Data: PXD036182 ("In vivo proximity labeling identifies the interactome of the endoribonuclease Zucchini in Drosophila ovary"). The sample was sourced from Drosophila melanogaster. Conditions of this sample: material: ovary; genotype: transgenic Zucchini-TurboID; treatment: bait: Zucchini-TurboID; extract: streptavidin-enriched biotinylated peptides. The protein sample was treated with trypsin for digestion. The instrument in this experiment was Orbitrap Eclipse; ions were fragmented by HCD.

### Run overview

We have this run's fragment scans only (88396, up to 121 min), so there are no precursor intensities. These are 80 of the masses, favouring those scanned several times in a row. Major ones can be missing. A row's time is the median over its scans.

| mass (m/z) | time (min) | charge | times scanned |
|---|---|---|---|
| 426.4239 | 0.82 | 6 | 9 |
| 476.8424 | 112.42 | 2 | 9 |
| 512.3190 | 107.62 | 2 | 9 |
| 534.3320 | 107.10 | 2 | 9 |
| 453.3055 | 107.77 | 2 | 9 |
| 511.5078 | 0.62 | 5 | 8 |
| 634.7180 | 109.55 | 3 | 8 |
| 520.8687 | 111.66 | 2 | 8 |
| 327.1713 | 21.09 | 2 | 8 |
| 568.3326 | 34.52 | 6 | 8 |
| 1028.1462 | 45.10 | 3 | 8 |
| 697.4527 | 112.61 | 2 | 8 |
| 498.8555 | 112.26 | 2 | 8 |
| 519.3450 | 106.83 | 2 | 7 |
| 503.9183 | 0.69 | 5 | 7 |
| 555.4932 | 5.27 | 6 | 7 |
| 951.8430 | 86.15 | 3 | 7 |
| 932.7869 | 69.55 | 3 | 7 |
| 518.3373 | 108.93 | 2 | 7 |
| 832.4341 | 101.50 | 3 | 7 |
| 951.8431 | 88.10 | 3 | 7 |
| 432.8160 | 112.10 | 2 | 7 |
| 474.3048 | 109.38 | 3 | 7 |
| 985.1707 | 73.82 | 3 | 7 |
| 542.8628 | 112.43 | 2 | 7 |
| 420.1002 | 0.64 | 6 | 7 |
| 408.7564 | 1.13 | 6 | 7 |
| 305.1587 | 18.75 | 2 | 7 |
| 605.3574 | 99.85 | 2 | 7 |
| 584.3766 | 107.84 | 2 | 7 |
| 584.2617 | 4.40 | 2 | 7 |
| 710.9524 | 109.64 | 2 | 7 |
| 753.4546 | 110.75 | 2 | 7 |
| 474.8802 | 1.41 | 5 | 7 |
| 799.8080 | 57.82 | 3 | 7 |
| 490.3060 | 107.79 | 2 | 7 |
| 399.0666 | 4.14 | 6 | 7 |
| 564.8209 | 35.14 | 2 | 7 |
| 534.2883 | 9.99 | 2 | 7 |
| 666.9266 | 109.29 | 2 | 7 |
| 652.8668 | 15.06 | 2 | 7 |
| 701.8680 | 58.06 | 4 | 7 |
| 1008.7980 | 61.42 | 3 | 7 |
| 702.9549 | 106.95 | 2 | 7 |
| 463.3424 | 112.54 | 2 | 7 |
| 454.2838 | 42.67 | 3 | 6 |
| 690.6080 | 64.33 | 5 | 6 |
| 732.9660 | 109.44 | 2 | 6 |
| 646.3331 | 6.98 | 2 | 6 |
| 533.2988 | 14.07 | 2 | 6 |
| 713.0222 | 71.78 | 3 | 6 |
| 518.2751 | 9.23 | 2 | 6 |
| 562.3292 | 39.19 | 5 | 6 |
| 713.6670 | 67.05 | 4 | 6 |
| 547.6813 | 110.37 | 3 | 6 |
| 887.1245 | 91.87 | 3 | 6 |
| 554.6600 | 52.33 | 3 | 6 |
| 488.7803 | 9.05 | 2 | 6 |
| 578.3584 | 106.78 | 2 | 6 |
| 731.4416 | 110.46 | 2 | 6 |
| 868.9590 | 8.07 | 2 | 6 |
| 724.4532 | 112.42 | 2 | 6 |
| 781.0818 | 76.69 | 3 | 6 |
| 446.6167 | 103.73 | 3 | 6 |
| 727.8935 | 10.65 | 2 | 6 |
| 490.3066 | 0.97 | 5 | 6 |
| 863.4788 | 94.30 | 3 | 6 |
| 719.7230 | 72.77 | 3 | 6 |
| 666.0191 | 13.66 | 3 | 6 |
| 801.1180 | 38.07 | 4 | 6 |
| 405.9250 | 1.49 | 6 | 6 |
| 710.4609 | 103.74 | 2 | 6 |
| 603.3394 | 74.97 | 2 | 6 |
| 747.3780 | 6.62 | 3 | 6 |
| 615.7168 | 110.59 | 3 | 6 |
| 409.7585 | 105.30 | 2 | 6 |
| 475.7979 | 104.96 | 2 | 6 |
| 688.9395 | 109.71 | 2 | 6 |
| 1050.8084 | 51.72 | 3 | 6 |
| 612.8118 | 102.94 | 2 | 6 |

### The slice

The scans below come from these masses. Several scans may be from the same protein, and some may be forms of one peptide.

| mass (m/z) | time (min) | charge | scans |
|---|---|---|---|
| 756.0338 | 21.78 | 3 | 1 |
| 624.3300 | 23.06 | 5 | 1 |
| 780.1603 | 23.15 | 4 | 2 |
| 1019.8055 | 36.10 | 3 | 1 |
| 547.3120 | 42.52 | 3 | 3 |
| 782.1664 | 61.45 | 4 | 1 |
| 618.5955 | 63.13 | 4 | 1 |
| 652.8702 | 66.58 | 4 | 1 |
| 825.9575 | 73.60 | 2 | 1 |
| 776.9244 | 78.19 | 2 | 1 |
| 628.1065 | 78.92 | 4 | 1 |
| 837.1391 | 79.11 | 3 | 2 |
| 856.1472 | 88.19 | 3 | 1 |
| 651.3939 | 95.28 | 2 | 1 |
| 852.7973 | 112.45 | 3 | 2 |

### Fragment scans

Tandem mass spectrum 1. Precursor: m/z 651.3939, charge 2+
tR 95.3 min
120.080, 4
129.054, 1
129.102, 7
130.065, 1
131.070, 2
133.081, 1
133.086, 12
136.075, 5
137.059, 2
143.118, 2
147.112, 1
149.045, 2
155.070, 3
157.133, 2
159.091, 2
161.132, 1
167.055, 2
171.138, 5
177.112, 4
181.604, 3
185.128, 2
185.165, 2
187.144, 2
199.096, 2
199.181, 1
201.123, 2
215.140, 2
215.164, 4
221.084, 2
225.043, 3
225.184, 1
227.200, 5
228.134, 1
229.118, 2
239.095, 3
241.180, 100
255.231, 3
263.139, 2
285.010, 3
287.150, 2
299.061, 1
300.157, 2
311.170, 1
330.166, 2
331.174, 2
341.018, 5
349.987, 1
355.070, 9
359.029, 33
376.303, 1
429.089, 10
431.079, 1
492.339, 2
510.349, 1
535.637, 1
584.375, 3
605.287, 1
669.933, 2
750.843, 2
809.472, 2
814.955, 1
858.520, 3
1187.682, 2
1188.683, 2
Leading candidate: unidentified

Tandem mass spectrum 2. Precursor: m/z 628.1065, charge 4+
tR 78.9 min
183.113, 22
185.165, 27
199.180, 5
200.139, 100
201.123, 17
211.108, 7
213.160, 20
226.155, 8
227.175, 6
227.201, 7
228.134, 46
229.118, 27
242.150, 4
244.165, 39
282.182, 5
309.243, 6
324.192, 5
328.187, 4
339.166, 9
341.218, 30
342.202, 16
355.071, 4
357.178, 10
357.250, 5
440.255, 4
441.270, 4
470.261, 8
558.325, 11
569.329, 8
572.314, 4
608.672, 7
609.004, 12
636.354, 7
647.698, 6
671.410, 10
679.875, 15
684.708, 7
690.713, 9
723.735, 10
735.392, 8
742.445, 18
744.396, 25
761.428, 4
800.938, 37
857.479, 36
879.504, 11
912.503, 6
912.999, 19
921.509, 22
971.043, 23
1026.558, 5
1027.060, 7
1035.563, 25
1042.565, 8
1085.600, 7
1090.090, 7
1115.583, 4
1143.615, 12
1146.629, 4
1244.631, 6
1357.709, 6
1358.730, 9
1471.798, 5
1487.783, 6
Leading candidate: NLLVEVQLLESKTYHALSNLPK
How sure: 0.99
Identified fragments:
183.113,int. LS-H2O
185.165,int. LV-CO
199.180,int. LL-CO
200.139,a2
201.123,int. LS
211.108,b2-NH3
213.160,int. LV
226.155,y2-H2O
227.175,int. LL
228.134,b2
229.118,int. VE
242.150,int. QL
244.165,y2
324.192,b3-NH3
328.187,int. VEV
339.166,int. EVQ-H2O
341.218,b3
342.202,int. LVE
357.178,int. EVQ
357.250,y3
440.255,y8++
441.270,int. LVEV
470.261,int. EVQL
558.325,y5
569.329,b5
572.314,y10++
636.354,y11++
647.698,y17+++
671.410,y6
679.875,y12++
690.713,y18+++
723.735,y19+++
735.392,y13-H2O++
742.445,y7
744.396,y13++
761.428,y20+++
800.938,y14++
857.479,y15++
879.504,y8
912.503,y16-H2O++
912.999,y16-NH3++
921.509,y16++
971.043,y17++
1026.558,y18-H2O++
1027.060,y18-NH3++
1035.563,y18++
1042.565,y9
1143.615,y10
1358.730,y12
1487.783,y13

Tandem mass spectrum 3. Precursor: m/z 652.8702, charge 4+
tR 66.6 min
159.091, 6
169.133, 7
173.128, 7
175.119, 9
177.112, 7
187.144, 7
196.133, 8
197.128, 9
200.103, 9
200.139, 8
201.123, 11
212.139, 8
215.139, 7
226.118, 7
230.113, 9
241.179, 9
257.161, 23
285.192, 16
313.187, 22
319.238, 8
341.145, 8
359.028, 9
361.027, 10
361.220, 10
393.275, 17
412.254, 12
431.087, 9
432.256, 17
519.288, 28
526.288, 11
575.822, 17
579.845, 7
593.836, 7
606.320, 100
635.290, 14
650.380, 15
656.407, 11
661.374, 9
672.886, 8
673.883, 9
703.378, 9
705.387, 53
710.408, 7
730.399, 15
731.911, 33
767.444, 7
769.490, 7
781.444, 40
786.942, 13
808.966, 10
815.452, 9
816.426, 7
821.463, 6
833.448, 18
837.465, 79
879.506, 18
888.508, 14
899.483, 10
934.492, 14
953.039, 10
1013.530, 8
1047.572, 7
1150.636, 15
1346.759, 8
Leading candidate: AAGIVPVGHRDLIYVLTQVSSAVSR
How sure: 0.99
Identified fragments:
169.133,int. VP-CO
175.119,y1
187.144,int. LT-CO
197.128,int. VP
200.103,b3
215.139,int. LT
230.113,int. TQ
285.192,a4
313.187,b4
361.220,y3
412.254,b5
432.256,y4
519.288,y5
593.836,b12++
606.320,y6
650.380,b13++
705.387,y7
731.911,b14++
781.444,b15++
816.426,y8-NH3
833.448,y8
879.506,b17-H2O++
888.508,b17++
934.492,y9
1047.572,y10

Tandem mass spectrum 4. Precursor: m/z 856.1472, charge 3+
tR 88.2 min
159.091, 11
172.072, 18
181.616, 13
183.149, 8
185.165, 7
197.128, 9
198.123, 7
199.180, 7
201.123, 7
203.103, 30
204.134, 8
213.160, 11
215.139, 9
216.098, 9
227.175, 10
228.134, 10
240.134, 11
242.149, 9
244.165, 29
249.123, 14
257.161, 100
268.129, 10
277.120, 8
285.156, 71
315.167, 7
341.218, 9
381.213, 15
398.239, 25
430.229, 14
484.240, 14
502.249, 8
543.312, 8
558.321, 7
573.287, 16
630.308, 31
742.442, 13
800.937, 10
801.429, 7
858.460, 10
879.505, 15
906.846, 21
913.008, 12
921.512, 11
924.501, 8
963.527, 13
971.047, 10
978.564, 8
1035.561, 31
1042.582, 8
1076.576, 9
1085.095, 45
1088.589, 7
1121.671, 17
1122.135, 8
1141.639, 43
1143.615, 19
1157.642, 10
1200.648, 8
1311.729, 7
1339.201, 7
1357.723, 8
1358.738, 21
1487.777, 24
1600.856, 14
Compared with scan 2, the neutral mass is about 57.02 Da heavier. Recurring here: scan 2's y9, y10, y12, y13, y14++, y16++, y17++ and y18++. Shifted by that mass: scan 2's b2 to 285.156, b3 to 398.239.
Leading candidate: (cam)-NLLVEVQLLESKTYHALSNLPK
How sure: 0.75
Close rivals: something else (0.25)
Identified fragments:
172.072,b1
185.165,int. LV-CO
199.180,int. LL-CO
201.123,int. LS
213.160,int. LV
227.175,int. LL
228.134,int. VQ
242.149,int. QL
244.165,y2
257.161,a2
268.129,b2-NH3
285.156,b2
315.167,int. LSN
341.218,int. VQL
381.213,b3-NH3
398.239,b3
558.321,y5
742.442,y7
800.937,y14++
879.505,y8
913.008,b15++
921.512,y16++
971.047,y17++
1035.561,y18++
1042.582,y9
1076.576,y19-NH3++
1085.095,y19++
1141.639,y20++
1143.615,y10
1358.738,y12
1487.777,y13
1600.856,y14

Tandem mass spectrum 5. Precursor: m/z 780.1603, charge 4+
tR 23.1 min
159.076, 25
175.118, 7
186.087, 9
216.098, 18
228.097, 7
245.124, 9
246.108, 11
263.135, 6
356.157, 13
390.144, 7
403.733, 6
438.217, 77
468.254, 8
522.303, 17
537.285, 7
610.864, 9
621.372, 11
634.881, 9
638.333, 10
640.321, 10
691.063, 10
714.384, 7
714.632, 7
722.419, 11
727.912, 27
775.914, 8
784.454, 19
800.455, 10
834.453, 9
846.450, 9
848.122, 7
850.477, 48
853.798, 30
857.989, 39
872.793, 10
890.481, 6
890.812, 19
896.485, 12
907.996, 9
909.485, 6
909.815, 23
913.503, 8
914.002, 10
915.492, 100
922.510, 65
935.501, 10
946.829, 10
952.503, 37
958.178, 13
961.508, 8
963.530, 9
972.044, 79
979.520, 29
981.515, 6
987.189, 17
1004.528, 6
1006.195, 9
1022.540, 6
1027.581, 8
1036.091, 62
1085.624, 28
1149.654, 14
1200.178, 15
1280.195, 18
Leading candidate: TGSQGQC(cam)TQVKVEFLGEQNRQIIRNVK
How sure: 0.99
Identified fragments:
159.076,b2
186.087,int. QG
216.098,int. SQ
228.097,b3-H2O
246.108,b3
356.157,b4-H2O
390.144,int. QC(cam)T
634.881,y10++
691.063,y17+++
727.912,y12++
784.454,y13++
800.455,y20+++
853.798,y21+++
857.989,y14++
896.485,y22+++
913.503,y15-H2O++
914.002,y15-NH3++
915.492,y23+++
922.510,y15++
958.178,y24+++
963.530,y16-NH3++
972.044,y16++
987.189,y25+++
1006.195,y26+++
1027.581,y17-NH3++
1036.091,y17++
1085.624,y18++
1149.654,y19++
1200.178,y20++
1280.195,y21++

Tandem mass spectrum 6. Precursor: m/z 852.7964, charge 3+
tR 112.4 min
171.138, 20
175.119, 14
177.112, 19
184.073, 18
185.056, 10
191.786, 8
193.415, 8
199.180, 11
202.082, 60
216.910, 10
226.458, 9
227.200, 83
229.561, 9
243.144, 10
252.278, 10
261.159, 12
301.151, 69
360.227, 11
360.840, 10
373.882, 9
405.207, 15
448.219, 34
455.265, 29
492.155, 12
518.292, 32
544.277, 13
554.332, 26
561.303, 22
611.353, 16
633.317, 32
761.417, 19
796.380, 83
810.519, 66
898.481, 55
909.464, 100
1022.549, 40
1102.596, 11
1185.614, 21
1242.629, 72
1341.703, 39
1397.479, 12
Leading candidate: SNVFIVTPPFIVGYLIYDLTER
How sure: 0.99
Identified fragments:
175.119,y1
184.073,b2-H2O
185.056,b2-NH3
202.082,b2
261.159,int. FI
301.151,b3
360.227,int. VFI
405.207,y3
448.219,b4
455.265,int. PPFI
518.292,y4
544.277,b5-NH3
554.332,int. PPFIV
561.303,b5
611.353,int. PPFIVG
633.317,y5
761.417,b7
796.380,y6
898.481,y15++
909.464,y7
1022.549,y8
1102.596,b10
1185.614,y9
1242.629,y10
1341.703,y11

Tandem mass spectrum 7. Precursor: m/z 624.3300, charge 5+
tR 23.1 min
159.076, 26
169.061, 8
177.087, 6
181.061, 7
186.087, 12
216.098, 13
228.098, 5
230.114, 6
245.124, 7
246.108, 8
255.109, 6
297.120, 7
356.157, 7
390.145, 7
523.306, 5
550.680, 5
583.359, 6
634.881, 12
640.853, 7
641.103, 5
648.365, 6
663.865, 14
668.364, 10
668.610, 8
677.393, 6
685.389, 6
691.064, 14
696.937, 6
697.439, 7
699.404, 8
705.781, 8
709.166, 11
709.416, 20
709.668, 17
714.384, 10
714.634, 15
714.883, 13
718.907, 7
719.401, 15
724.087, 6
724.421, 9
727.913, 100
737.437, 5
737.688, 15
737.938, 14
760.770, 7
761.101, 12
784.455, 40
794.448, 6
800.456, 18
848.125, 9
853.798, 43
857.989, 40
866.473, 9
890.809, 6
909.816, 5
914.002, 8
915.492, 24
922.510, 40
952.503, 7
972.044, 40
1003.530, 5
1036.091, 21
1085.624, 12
Same neutral mass as scan 5, at another charge and at about the same time. The peaks in common include scan 5's y15++, y16++, y17++, y17+++, y18++, y20+++, y21+++ and y23+++.
Leading candidate: TGSQGQC(cam)TQVKVEFLGEQNRQIIRNVK
How sure: 0.99
Identified fragments:
159.076,b2
186.087,int. QG
216.098,int. SQ
228.098,b3-H2O
230.114,int. TQ
246.108,b3
356.157,b4-H2O
390.145,int. QC(cam)T
523.306,y13+++
634.881,y10++
648.365,y16+++
691.064,y17+++
699.404,y11++
718.907,y12-H2O++
719.401,y12-NH3++
724.087,y18+++
724.421,y18+++ iso1
727.913,y12++
784.455,y13++
800.456,y20+++
853.798,y21+++
857.989,y14++
914.002,y15-NH3++
915.492,y23+++
922.510,y15++
972.044,y16++
1036.091,y17++
1085.624,y18++

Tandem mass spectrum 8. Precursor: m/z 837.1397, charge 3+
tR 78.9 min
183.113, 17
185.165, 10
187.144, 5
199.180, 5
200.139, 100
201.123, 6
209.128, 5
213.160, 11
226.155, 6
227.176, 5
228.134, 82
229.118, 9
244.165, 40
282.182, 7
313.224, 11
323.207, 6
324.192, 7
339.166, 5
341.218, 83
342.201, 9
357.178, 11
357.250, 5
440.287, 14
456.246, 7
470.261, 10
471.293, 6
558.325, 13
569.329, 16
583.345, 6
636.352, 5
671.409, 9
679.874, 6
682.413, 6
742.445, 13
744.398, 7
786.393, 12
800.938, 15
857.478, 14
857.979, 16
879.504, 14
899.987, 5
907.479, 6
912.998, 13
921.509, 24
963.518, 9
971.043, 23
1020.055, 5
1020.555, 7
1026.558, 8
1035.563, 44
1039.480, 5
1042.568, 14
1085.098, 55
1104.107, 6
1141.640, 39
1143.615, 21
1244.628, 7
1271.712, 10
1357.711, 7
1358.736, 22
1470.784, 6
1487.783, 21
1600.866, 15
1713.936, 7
The same neutral mass as scan 2, in a different charge state and at about the same time. The peaks in common include that scan's y12++, y13, y13++, y14++, y15++, y16++, y17++ and y18++.
Leading candidate: NLLVEVQLLESKTYHALSNLPK
How sure: 0.99
Identified fragments:
183.113,int. LS-H2O
185.165,int. LV-CO
199.180,int. LL-CO
200.139,a2
201.123,int. LS
213.160,int. LV
226.155,y2-H2O
227.176,int. LL
228.134,b2
229.118,int. VE
244.165,y2
313.224,a3
323.207,b3-H2O
324.192,b3-NH3
339.166,int. EVQ-H2O
341.218,b3
342.201,int. LVE
357.178,int. EVQ
357.250,y3
440.287,b4
456.246,int. VEVQ
470.261,int. EVQL
471.293,y4
558.325,y5
569.329,b5
671.409,y6
679.874,y12++
742.445,y7
744.398,y13++
800.938,y14++
857.478,y15++
857.979,y15++ iso1
879.504,y8
912.998,y16-NH3++
921.509,y16++
971.043,y17++
1020.055,b18++
1020.555,b18++ iso1
1026.558,y18-H2O++
1035.563,y18++
1042.568,y9
1085.098,y19++
1141.640,y20++
1143.615,y10
1271.712,y11
1358.736,y12
1487.783,y13
1600.866,y14

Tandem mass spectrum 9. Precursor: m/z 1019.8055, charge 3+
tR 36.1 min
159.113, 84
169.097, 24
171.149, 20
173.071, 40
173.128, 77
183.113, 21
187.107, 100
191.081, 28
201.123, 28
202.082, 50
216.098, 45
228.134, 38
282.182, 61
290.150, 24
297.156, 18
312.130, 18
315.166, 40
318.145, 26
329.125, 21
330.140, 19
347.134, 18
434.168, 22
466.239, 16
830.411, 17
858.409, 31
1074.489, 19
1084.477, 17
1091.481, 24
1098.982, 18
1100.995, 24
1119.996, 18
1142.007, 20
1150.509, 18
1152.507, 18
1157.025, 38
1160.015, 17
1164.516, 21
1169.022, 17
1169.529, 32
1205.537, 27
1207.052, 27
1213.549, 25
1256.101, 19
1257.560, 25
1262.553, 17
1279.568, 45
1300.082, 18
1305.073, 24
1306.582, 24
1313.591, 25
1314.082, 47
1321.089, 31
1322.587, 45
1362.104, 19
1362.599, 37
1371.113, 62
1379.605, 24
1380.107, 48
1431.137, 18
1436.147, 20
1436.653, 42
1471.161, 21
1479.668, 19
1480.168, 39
Leading candidate: no confident match

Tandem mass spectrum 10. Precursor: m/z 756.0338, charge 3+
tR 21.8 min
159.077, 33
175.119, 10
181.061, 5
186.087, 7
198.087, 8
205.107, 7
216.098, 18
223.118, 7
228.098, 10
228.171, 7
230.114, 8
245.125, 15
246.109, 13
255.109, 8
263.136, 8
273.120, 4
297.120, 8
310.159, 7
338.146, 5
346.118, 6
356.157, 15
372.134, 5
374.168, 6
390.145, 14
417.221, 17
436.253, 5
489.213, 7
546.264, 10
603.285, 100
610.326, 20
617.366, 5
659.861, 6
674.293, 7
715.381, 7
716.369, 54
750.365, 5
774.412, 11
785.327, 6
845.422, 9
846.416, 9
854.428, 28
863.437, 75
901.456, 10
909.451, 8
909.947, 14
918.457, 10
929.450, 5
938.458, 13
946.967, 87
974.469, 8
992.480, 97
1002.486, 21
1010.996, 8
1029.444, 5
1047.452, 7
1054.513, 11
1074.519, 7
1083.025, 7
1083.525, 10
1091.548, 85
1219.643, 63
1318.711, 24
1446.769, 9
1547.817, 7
Relative to scan 5, this peptide measures about 851.53 Da lighter. The peaks in common include scan 5's b2 and b3. Moved by the same mass, divided by the ion's charge: scan 5's y17++ to 610.326 (y10++ here), y18++ to 659.861 (y11++ here), y20++ to 774.412 (y13++ here), y21++ to 854.428 (y14++ here).
Leading candidate: TGSQGQC(cam)TQVKVEFLGEQNR
How sure: 0.99
Identified fragments:
159.077,b2
175.119,y1
186.087,int. QG
198.087,int. SQ-H2O
216.098,int. SQ
228.098,b3-H2O
228.171,int. VK
230.114,int. TQ
246.109,b3
255.109,int. GSQ-H2O
273.120,int. GSQ
346.118,int. GQC(cam)
356.157,b4-H2O
372.134,int. QC(cam)T-H2O
374.168,b4
390.145,int. QC(cam)T
417.221,y3
489.213,int. C(cam)TQV
546.264,y4
603.285,y5
610.326,y10++
659.861,y11++
715.381,y12-NH3++
716.369,y6
750.365,precursor-NH3+++
774.412,y13++
845.422,y7-H2O
846.416,y7-NH3
854.428,y14++
863.437,y7
909.451,y15-H2O++
909.947,y15-NH3++
918.457,y15++
938.458,y16-NH3++
946.967,y16++
974.469,y8-H2O
992.480,y8
1002.486,y17-NH3++
1010.996,y17++
1029.444,b10-H2O
1047.452,b10
1054.513,y18++
1074.519,y9-NH3
1083.025,y19++
1083.525,y19++ iso1
1091.548,y9
1219.643,y10
1318.711,y11
1446.769,y12
1547.817,y13

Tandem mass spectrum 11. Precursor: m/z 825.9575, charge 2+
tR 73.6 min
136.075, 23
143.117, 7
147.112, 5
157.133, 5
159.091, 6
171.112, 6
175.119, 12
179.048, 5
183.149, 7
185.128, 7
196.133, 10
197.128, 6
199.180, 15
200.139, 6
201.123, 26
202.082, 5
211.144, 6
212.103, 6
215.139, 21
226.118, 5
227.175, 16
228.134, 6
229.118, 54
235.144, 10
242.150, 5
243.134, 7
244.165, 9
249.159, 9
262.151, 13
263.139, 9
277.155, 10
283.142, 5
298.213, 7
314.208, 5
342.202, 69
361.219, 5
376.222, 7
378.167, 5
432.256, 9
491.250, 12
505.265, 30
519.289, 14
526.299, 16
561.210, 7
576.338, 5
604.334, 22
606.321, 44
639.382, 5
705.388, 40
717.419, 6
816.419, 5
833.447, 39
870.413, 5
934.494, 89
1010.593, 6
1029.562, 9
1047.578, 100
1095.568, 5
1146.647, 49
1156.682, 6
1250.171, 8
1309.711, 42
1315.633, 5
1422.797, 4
Compared with scan 3, the neutral mass is about 957.55 Da lighter. Recurring here: scan 3's y3, y4, y5, y6, y7, y8, y9 and y10.
Leading candidate: DLIYVLTQVSSAVSR
How sure: 0.99
Identified fragments:
136.075,Imm-Y
143.117,int. AV-CO
171.112,int. AV
175.119,y1
197.128,int. LT-H2O
199.180,int. LI-CO
200.139,int. QV-CO
201.123,a2
215.139,int. LT
227.175,int. LI
228.134,int. QV
229.118,b2
235.144,int. YV-CO
249.159,int. IY-CO
262.151,y2
263.139,int. YV
277.155,int. IY
314.208,a3
342.202,b3
361.219,y3
376.222,int. IYV
432.256,y4
505.265,b4
519.289,y5
576.338,a5
604.334,b5
606.321,y6
705.388,y7
717.419,b6
816.419,y8-NH3
833.447,y8
934.494,y9
1029.562,y10-H2O
1047.578,y10
1146.647,y11
1309.711,y12
1422.797,y13

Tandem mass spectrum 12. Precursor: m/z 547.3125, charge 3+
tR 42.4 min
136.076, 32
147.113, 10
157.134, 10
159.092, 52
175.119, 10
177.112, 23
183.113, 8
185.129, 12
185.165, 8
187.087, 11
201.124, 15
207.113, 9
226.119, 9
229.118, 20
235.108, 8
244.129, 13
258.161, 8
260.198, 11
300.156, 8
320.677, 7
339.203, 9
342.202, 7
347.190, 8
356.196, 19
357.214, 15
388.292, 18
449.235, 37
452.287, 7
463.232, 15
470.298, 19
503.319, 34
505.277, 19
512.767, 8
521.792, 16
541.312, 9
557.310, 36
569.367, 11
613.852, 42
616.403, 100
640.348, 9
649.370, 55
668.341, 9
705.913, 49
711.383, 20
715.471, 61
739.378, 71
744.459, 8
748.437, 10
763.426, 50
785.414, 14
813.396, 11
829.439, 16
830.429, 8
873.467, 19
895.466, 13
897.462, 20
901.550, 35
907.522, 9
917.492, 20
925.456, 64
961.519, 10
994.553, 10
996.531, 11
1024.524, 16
Leading candidate: IDIALALVSSNNRPR at M+1
How sure: 0.90
Identified fragments:
175.119,y1
201.124,a2
229.118,b2
300.156,int. DIA
342.202,b3
521.792,y9++
557.310,y10++
613.852,y11++
649.370,y12++
705.913,y13++
763.426,y14++
813.396,y7-NH3
830.429,y7

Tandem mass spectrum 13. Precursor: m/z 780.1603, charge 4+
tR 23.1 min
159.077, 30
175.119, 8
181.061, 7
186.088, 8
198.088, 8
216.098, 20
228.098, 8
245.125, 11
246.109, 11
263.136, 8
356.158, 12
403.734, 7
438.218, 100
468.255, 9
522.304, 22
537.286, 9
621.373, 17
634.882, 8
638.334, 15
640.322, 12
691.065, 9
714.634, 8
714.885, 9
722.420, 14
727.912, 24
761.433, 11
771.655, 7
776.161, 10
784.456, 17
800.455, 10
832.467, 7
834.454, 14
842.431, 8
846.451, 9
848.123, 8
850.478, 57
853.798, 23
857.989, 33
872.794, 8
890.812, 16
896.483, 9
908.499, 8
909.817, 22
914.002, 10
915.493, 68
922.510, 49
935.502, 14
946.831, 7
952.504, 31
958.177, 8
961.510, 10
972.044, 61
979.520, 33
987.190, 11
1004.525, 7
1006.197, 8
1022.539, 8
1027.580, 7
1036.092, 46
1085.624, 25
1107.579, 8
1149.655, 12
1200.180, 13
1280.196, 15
The same precursor as scan 5 and at about the same time. The peaks in common include that scan's y20+++, y21++, y21+++, y22+++, y23+++, y24+++, y25+++ and y26+++.
Leading candidate: TGSQGQC(cam)TQVKVEFLGEQNRQIIRNVK
How sure: 0.99
Identified fragments:
159.077,b2
186.088,int. QG
198.088,int. SQ-H2O
216.098,int. SQ
228.098,b3-H2O
246.109,b3
356.158,b4-H2O
634.882,y10++
691.065,y17+++
727.912,y12++
784.456,y13++
800.455,y20+++
853.798,y21+++
857.989,y14++
896.483,y22+++
914.002,y15-NH3++
915.493,y23+++
922.510,y15++
958.177,y24+++
972.044,y16++
987.190,y25+++
1006.197,y26+++
1027.580,y17-NH3++
1036.092,y17++
1085.624,y18++
1149.655,y19++
1200.180,y20++
1280.196,y21++

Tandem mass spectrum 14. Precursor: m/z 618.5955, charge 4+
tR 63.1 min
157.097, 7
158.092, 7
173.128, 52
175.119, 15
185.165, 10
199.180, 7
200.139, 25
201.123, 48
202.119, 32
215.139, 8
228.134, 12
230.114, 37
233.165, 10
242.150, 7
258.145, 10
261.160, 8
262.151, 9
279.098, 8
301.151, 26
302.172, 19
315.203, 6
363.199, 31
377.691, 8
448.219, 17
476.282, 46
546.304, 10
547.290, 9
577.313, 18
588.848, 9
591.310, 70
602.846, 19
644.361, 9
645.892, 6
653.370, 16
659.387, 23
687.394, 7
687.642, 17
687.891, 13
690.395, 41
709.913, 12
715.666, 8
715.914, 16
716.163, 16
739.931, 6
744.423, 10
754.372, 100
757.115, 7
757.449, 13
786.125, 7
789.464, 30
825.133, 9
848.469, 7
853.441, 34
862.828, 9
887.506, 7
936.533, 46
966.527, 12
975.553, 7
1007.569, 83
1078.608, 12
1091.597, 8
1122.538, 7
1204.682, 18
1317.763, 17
Leading candidate: SLTPSFYRKALGAILVYDITSR
How sure: 0.90
Identified fragments:
158.092,y1-NH3
173.128,a2
175.119,y1
201.123,b2
242.150,int. ALG
262.151,y2
302.172,b3
363.199,y3
377.691,y6++
476.282,y4
591.310,y5
687.394,y13-H2O++
744.423,b14-H2O++
754.372,y6
853.441,y7
966.527,y8

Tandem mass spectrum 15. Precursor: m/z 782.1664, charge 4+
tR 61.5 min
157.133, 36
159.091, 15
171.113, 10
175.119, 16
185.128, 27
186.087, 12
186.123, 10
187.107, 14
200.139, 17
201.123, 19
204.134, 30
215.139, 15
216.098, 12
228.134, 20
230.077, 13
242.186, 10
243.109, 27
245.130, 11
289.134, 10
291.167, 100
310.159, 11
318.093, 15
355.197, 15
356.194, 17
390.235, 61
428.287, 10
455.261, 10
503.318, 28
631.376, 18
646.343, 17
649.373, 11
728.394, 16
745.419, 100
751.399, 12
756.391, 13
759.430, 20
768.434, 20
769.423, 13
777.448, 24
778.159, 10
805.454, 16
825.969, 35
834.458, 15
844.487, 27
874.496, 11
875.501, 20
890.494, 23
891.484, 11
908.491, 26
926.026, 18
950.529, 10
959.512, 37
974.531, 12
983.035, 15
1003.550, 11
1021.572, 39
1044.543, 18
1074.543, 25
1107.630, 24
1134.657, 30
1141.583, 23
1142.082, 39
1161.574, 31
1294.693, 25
Leading candidate: ALTSLKYMLLC(cam)KIMLGQSDDVNQLVSGK
How sure: 0.99
Identified fragments:
157.133,a2
171.113,int. LG
185.128,b2
186.087,int. GQ
186.123,y2-H2O
187.107,y2-NH3
201.123,int. SL
204.134,y2
215.139,int. LT
216.098,int. QS
242.186,int. LK
243.109,int. NQ
245.130,int. ML
289.134,int. C(cam)K
291.167,y3
318.093,int. SDD
355.197,b4-H2O
356.194,int. NQL
390.235,y4
455.261,int. VNQL
503.318,y5
631.376,y6
728.394,y7-NH3
745.419,y7
768.434,b13++
777.448,b7
844.487,y8
890.494,b15++
908.491,b8
959.512,y9
974.531,b17-NH3++
983.035,b17++
1021.572,b9
1074.543,y10
1134.657,b10
1141.583,b20++
1142.082,b20++ iso1
1161.574,y11
1294.693,b11

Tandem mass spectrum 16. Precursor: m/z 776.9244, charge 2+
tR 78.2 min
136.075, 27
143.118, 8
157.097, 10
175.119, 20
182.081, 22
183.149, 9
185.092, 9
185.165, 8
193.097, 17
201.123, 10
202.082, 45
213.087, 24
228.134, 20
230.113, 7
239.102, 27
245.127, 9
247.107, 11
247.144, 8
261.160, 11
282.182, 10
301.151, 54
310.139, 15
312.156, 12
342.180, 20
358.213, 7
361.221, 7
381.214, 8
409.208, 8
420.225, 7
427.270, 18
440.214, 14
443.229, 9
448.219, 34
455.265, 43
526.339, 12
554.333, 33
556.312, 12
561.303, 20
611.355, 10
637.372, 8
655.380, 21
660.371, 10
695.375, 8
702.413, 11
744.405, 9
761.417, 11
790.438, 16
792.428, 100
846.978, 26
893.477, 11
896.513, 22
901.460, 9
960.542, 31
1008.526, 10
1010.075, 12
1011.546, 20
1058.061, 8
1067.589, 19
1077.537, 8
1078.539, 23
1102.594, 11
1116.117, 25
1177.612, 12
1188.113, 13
Compared with scan 6, this peptide measures about 1003.53 Da lighter. Shared peaks include that scan's b2, b3, b4, b5, b7 and b10. Moved by the same mass: that scan's y9 to 182.081 (y1 here), y10 to 239.102 (y2 here).
Leading candidate: SNVFIVTPPFIVGY
How sure: 0.99
Identified fragments:
136.075,Imm-Y
182.081,y1
202.082,b2
239.102,y2
301.151,b3
342.180,int. PPF
358.213,int. PFI
420.225,a4
443.229,int. TPPF
448.219,b4
455.265,int. PPFI
554.333,int. PPFIV
561.303,b5
611.355,int. PPFIVG
660.371,b6
695.375,y6
761.417,b7
792.428,y7
893.477,y8
1102.594,b10

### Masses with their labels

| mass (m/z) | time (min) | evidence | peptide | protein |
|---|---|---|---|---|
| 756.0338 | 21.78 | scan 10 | TGSQGQC(cam)TQVKVEFLGEQNR | RpS28b |
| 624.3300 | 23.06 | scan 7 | TGSQGQC(cam)TQVKVEFLGEQNRQIIRNVK | RpS28b |
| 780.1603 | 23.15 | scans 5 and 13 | TGSQGQC(cam)TQVKVEFLGEQNRQIIRNVK | RpS28b |
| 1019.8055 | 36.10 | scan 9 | unknown | - |
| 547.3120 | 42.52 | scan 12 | IDIALALVSSNNRPR at M+1 | HUWE1 |
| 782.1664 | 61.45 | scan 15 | ALTSLKYMLLC(cam)KIMLGQSDDVNQLVSGK | Rpn6 |
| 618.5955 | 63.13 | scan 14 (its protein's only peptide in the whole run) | SLTPSFYRKALGAILVYDITSR | Rab18 (rests on one peptide) |
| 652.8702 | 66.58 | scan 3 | AAGIVPVGHRDLIYVLTQVSSAVSR | HUWE1 |
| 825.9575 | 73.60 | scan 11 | DLIYVLTQVSSAVSR | HUWE1 |
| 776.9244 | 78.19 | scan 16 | SNVFIVTPPFIVGY | UQCR-Q |
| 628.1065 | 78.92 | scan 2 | NLLVEVQLLESKTYHALSNLPK | Rpn6 |
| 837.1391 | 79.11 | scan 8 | NLLVEVQLLESKTYHALSNLPK | Rpn6 |
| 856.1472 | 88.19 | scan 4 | (cam)-NLLVEVQLLESKTYHALSNLPK (uncertain) | Rpn6, if the peptide is right |
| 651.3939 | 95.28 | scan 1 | unknown | - |
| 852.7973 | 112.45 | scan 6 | SNVFIVTPPFIVGYLIYDLTER | UQCR-Q |

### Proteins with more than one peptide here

- Scans 2, 8 and 15: 2 peptides of 26S proteasome non-ATPase regulatory subunit 11 (Rpn6, Q7KLV9). These scans cover residues 164-185 and 247-274 of its 422 residues. Scan 4 may belong here too.
- Scans 3, 11 and 12: 3 peptides of HECT-type E3 ubiquitin transferase (HUWE1, X2JF73). These scans cover residues 2052-2076 and 2863-2877 of its 5151 residues.
- Scans 5, 7, 10 and 13: 2 peptides of Small ribosomal subunit protein eS28 (RpS28b, Q9W334). These scans cover residues 17-43 of its 65 residues.
- Scans 6 and 16: 2 peptides of Cytochrome b-c1 complex subunit 8 (UQCR-Q, Q9VVH5). These scans cover residues 51-72 of its 89 residues.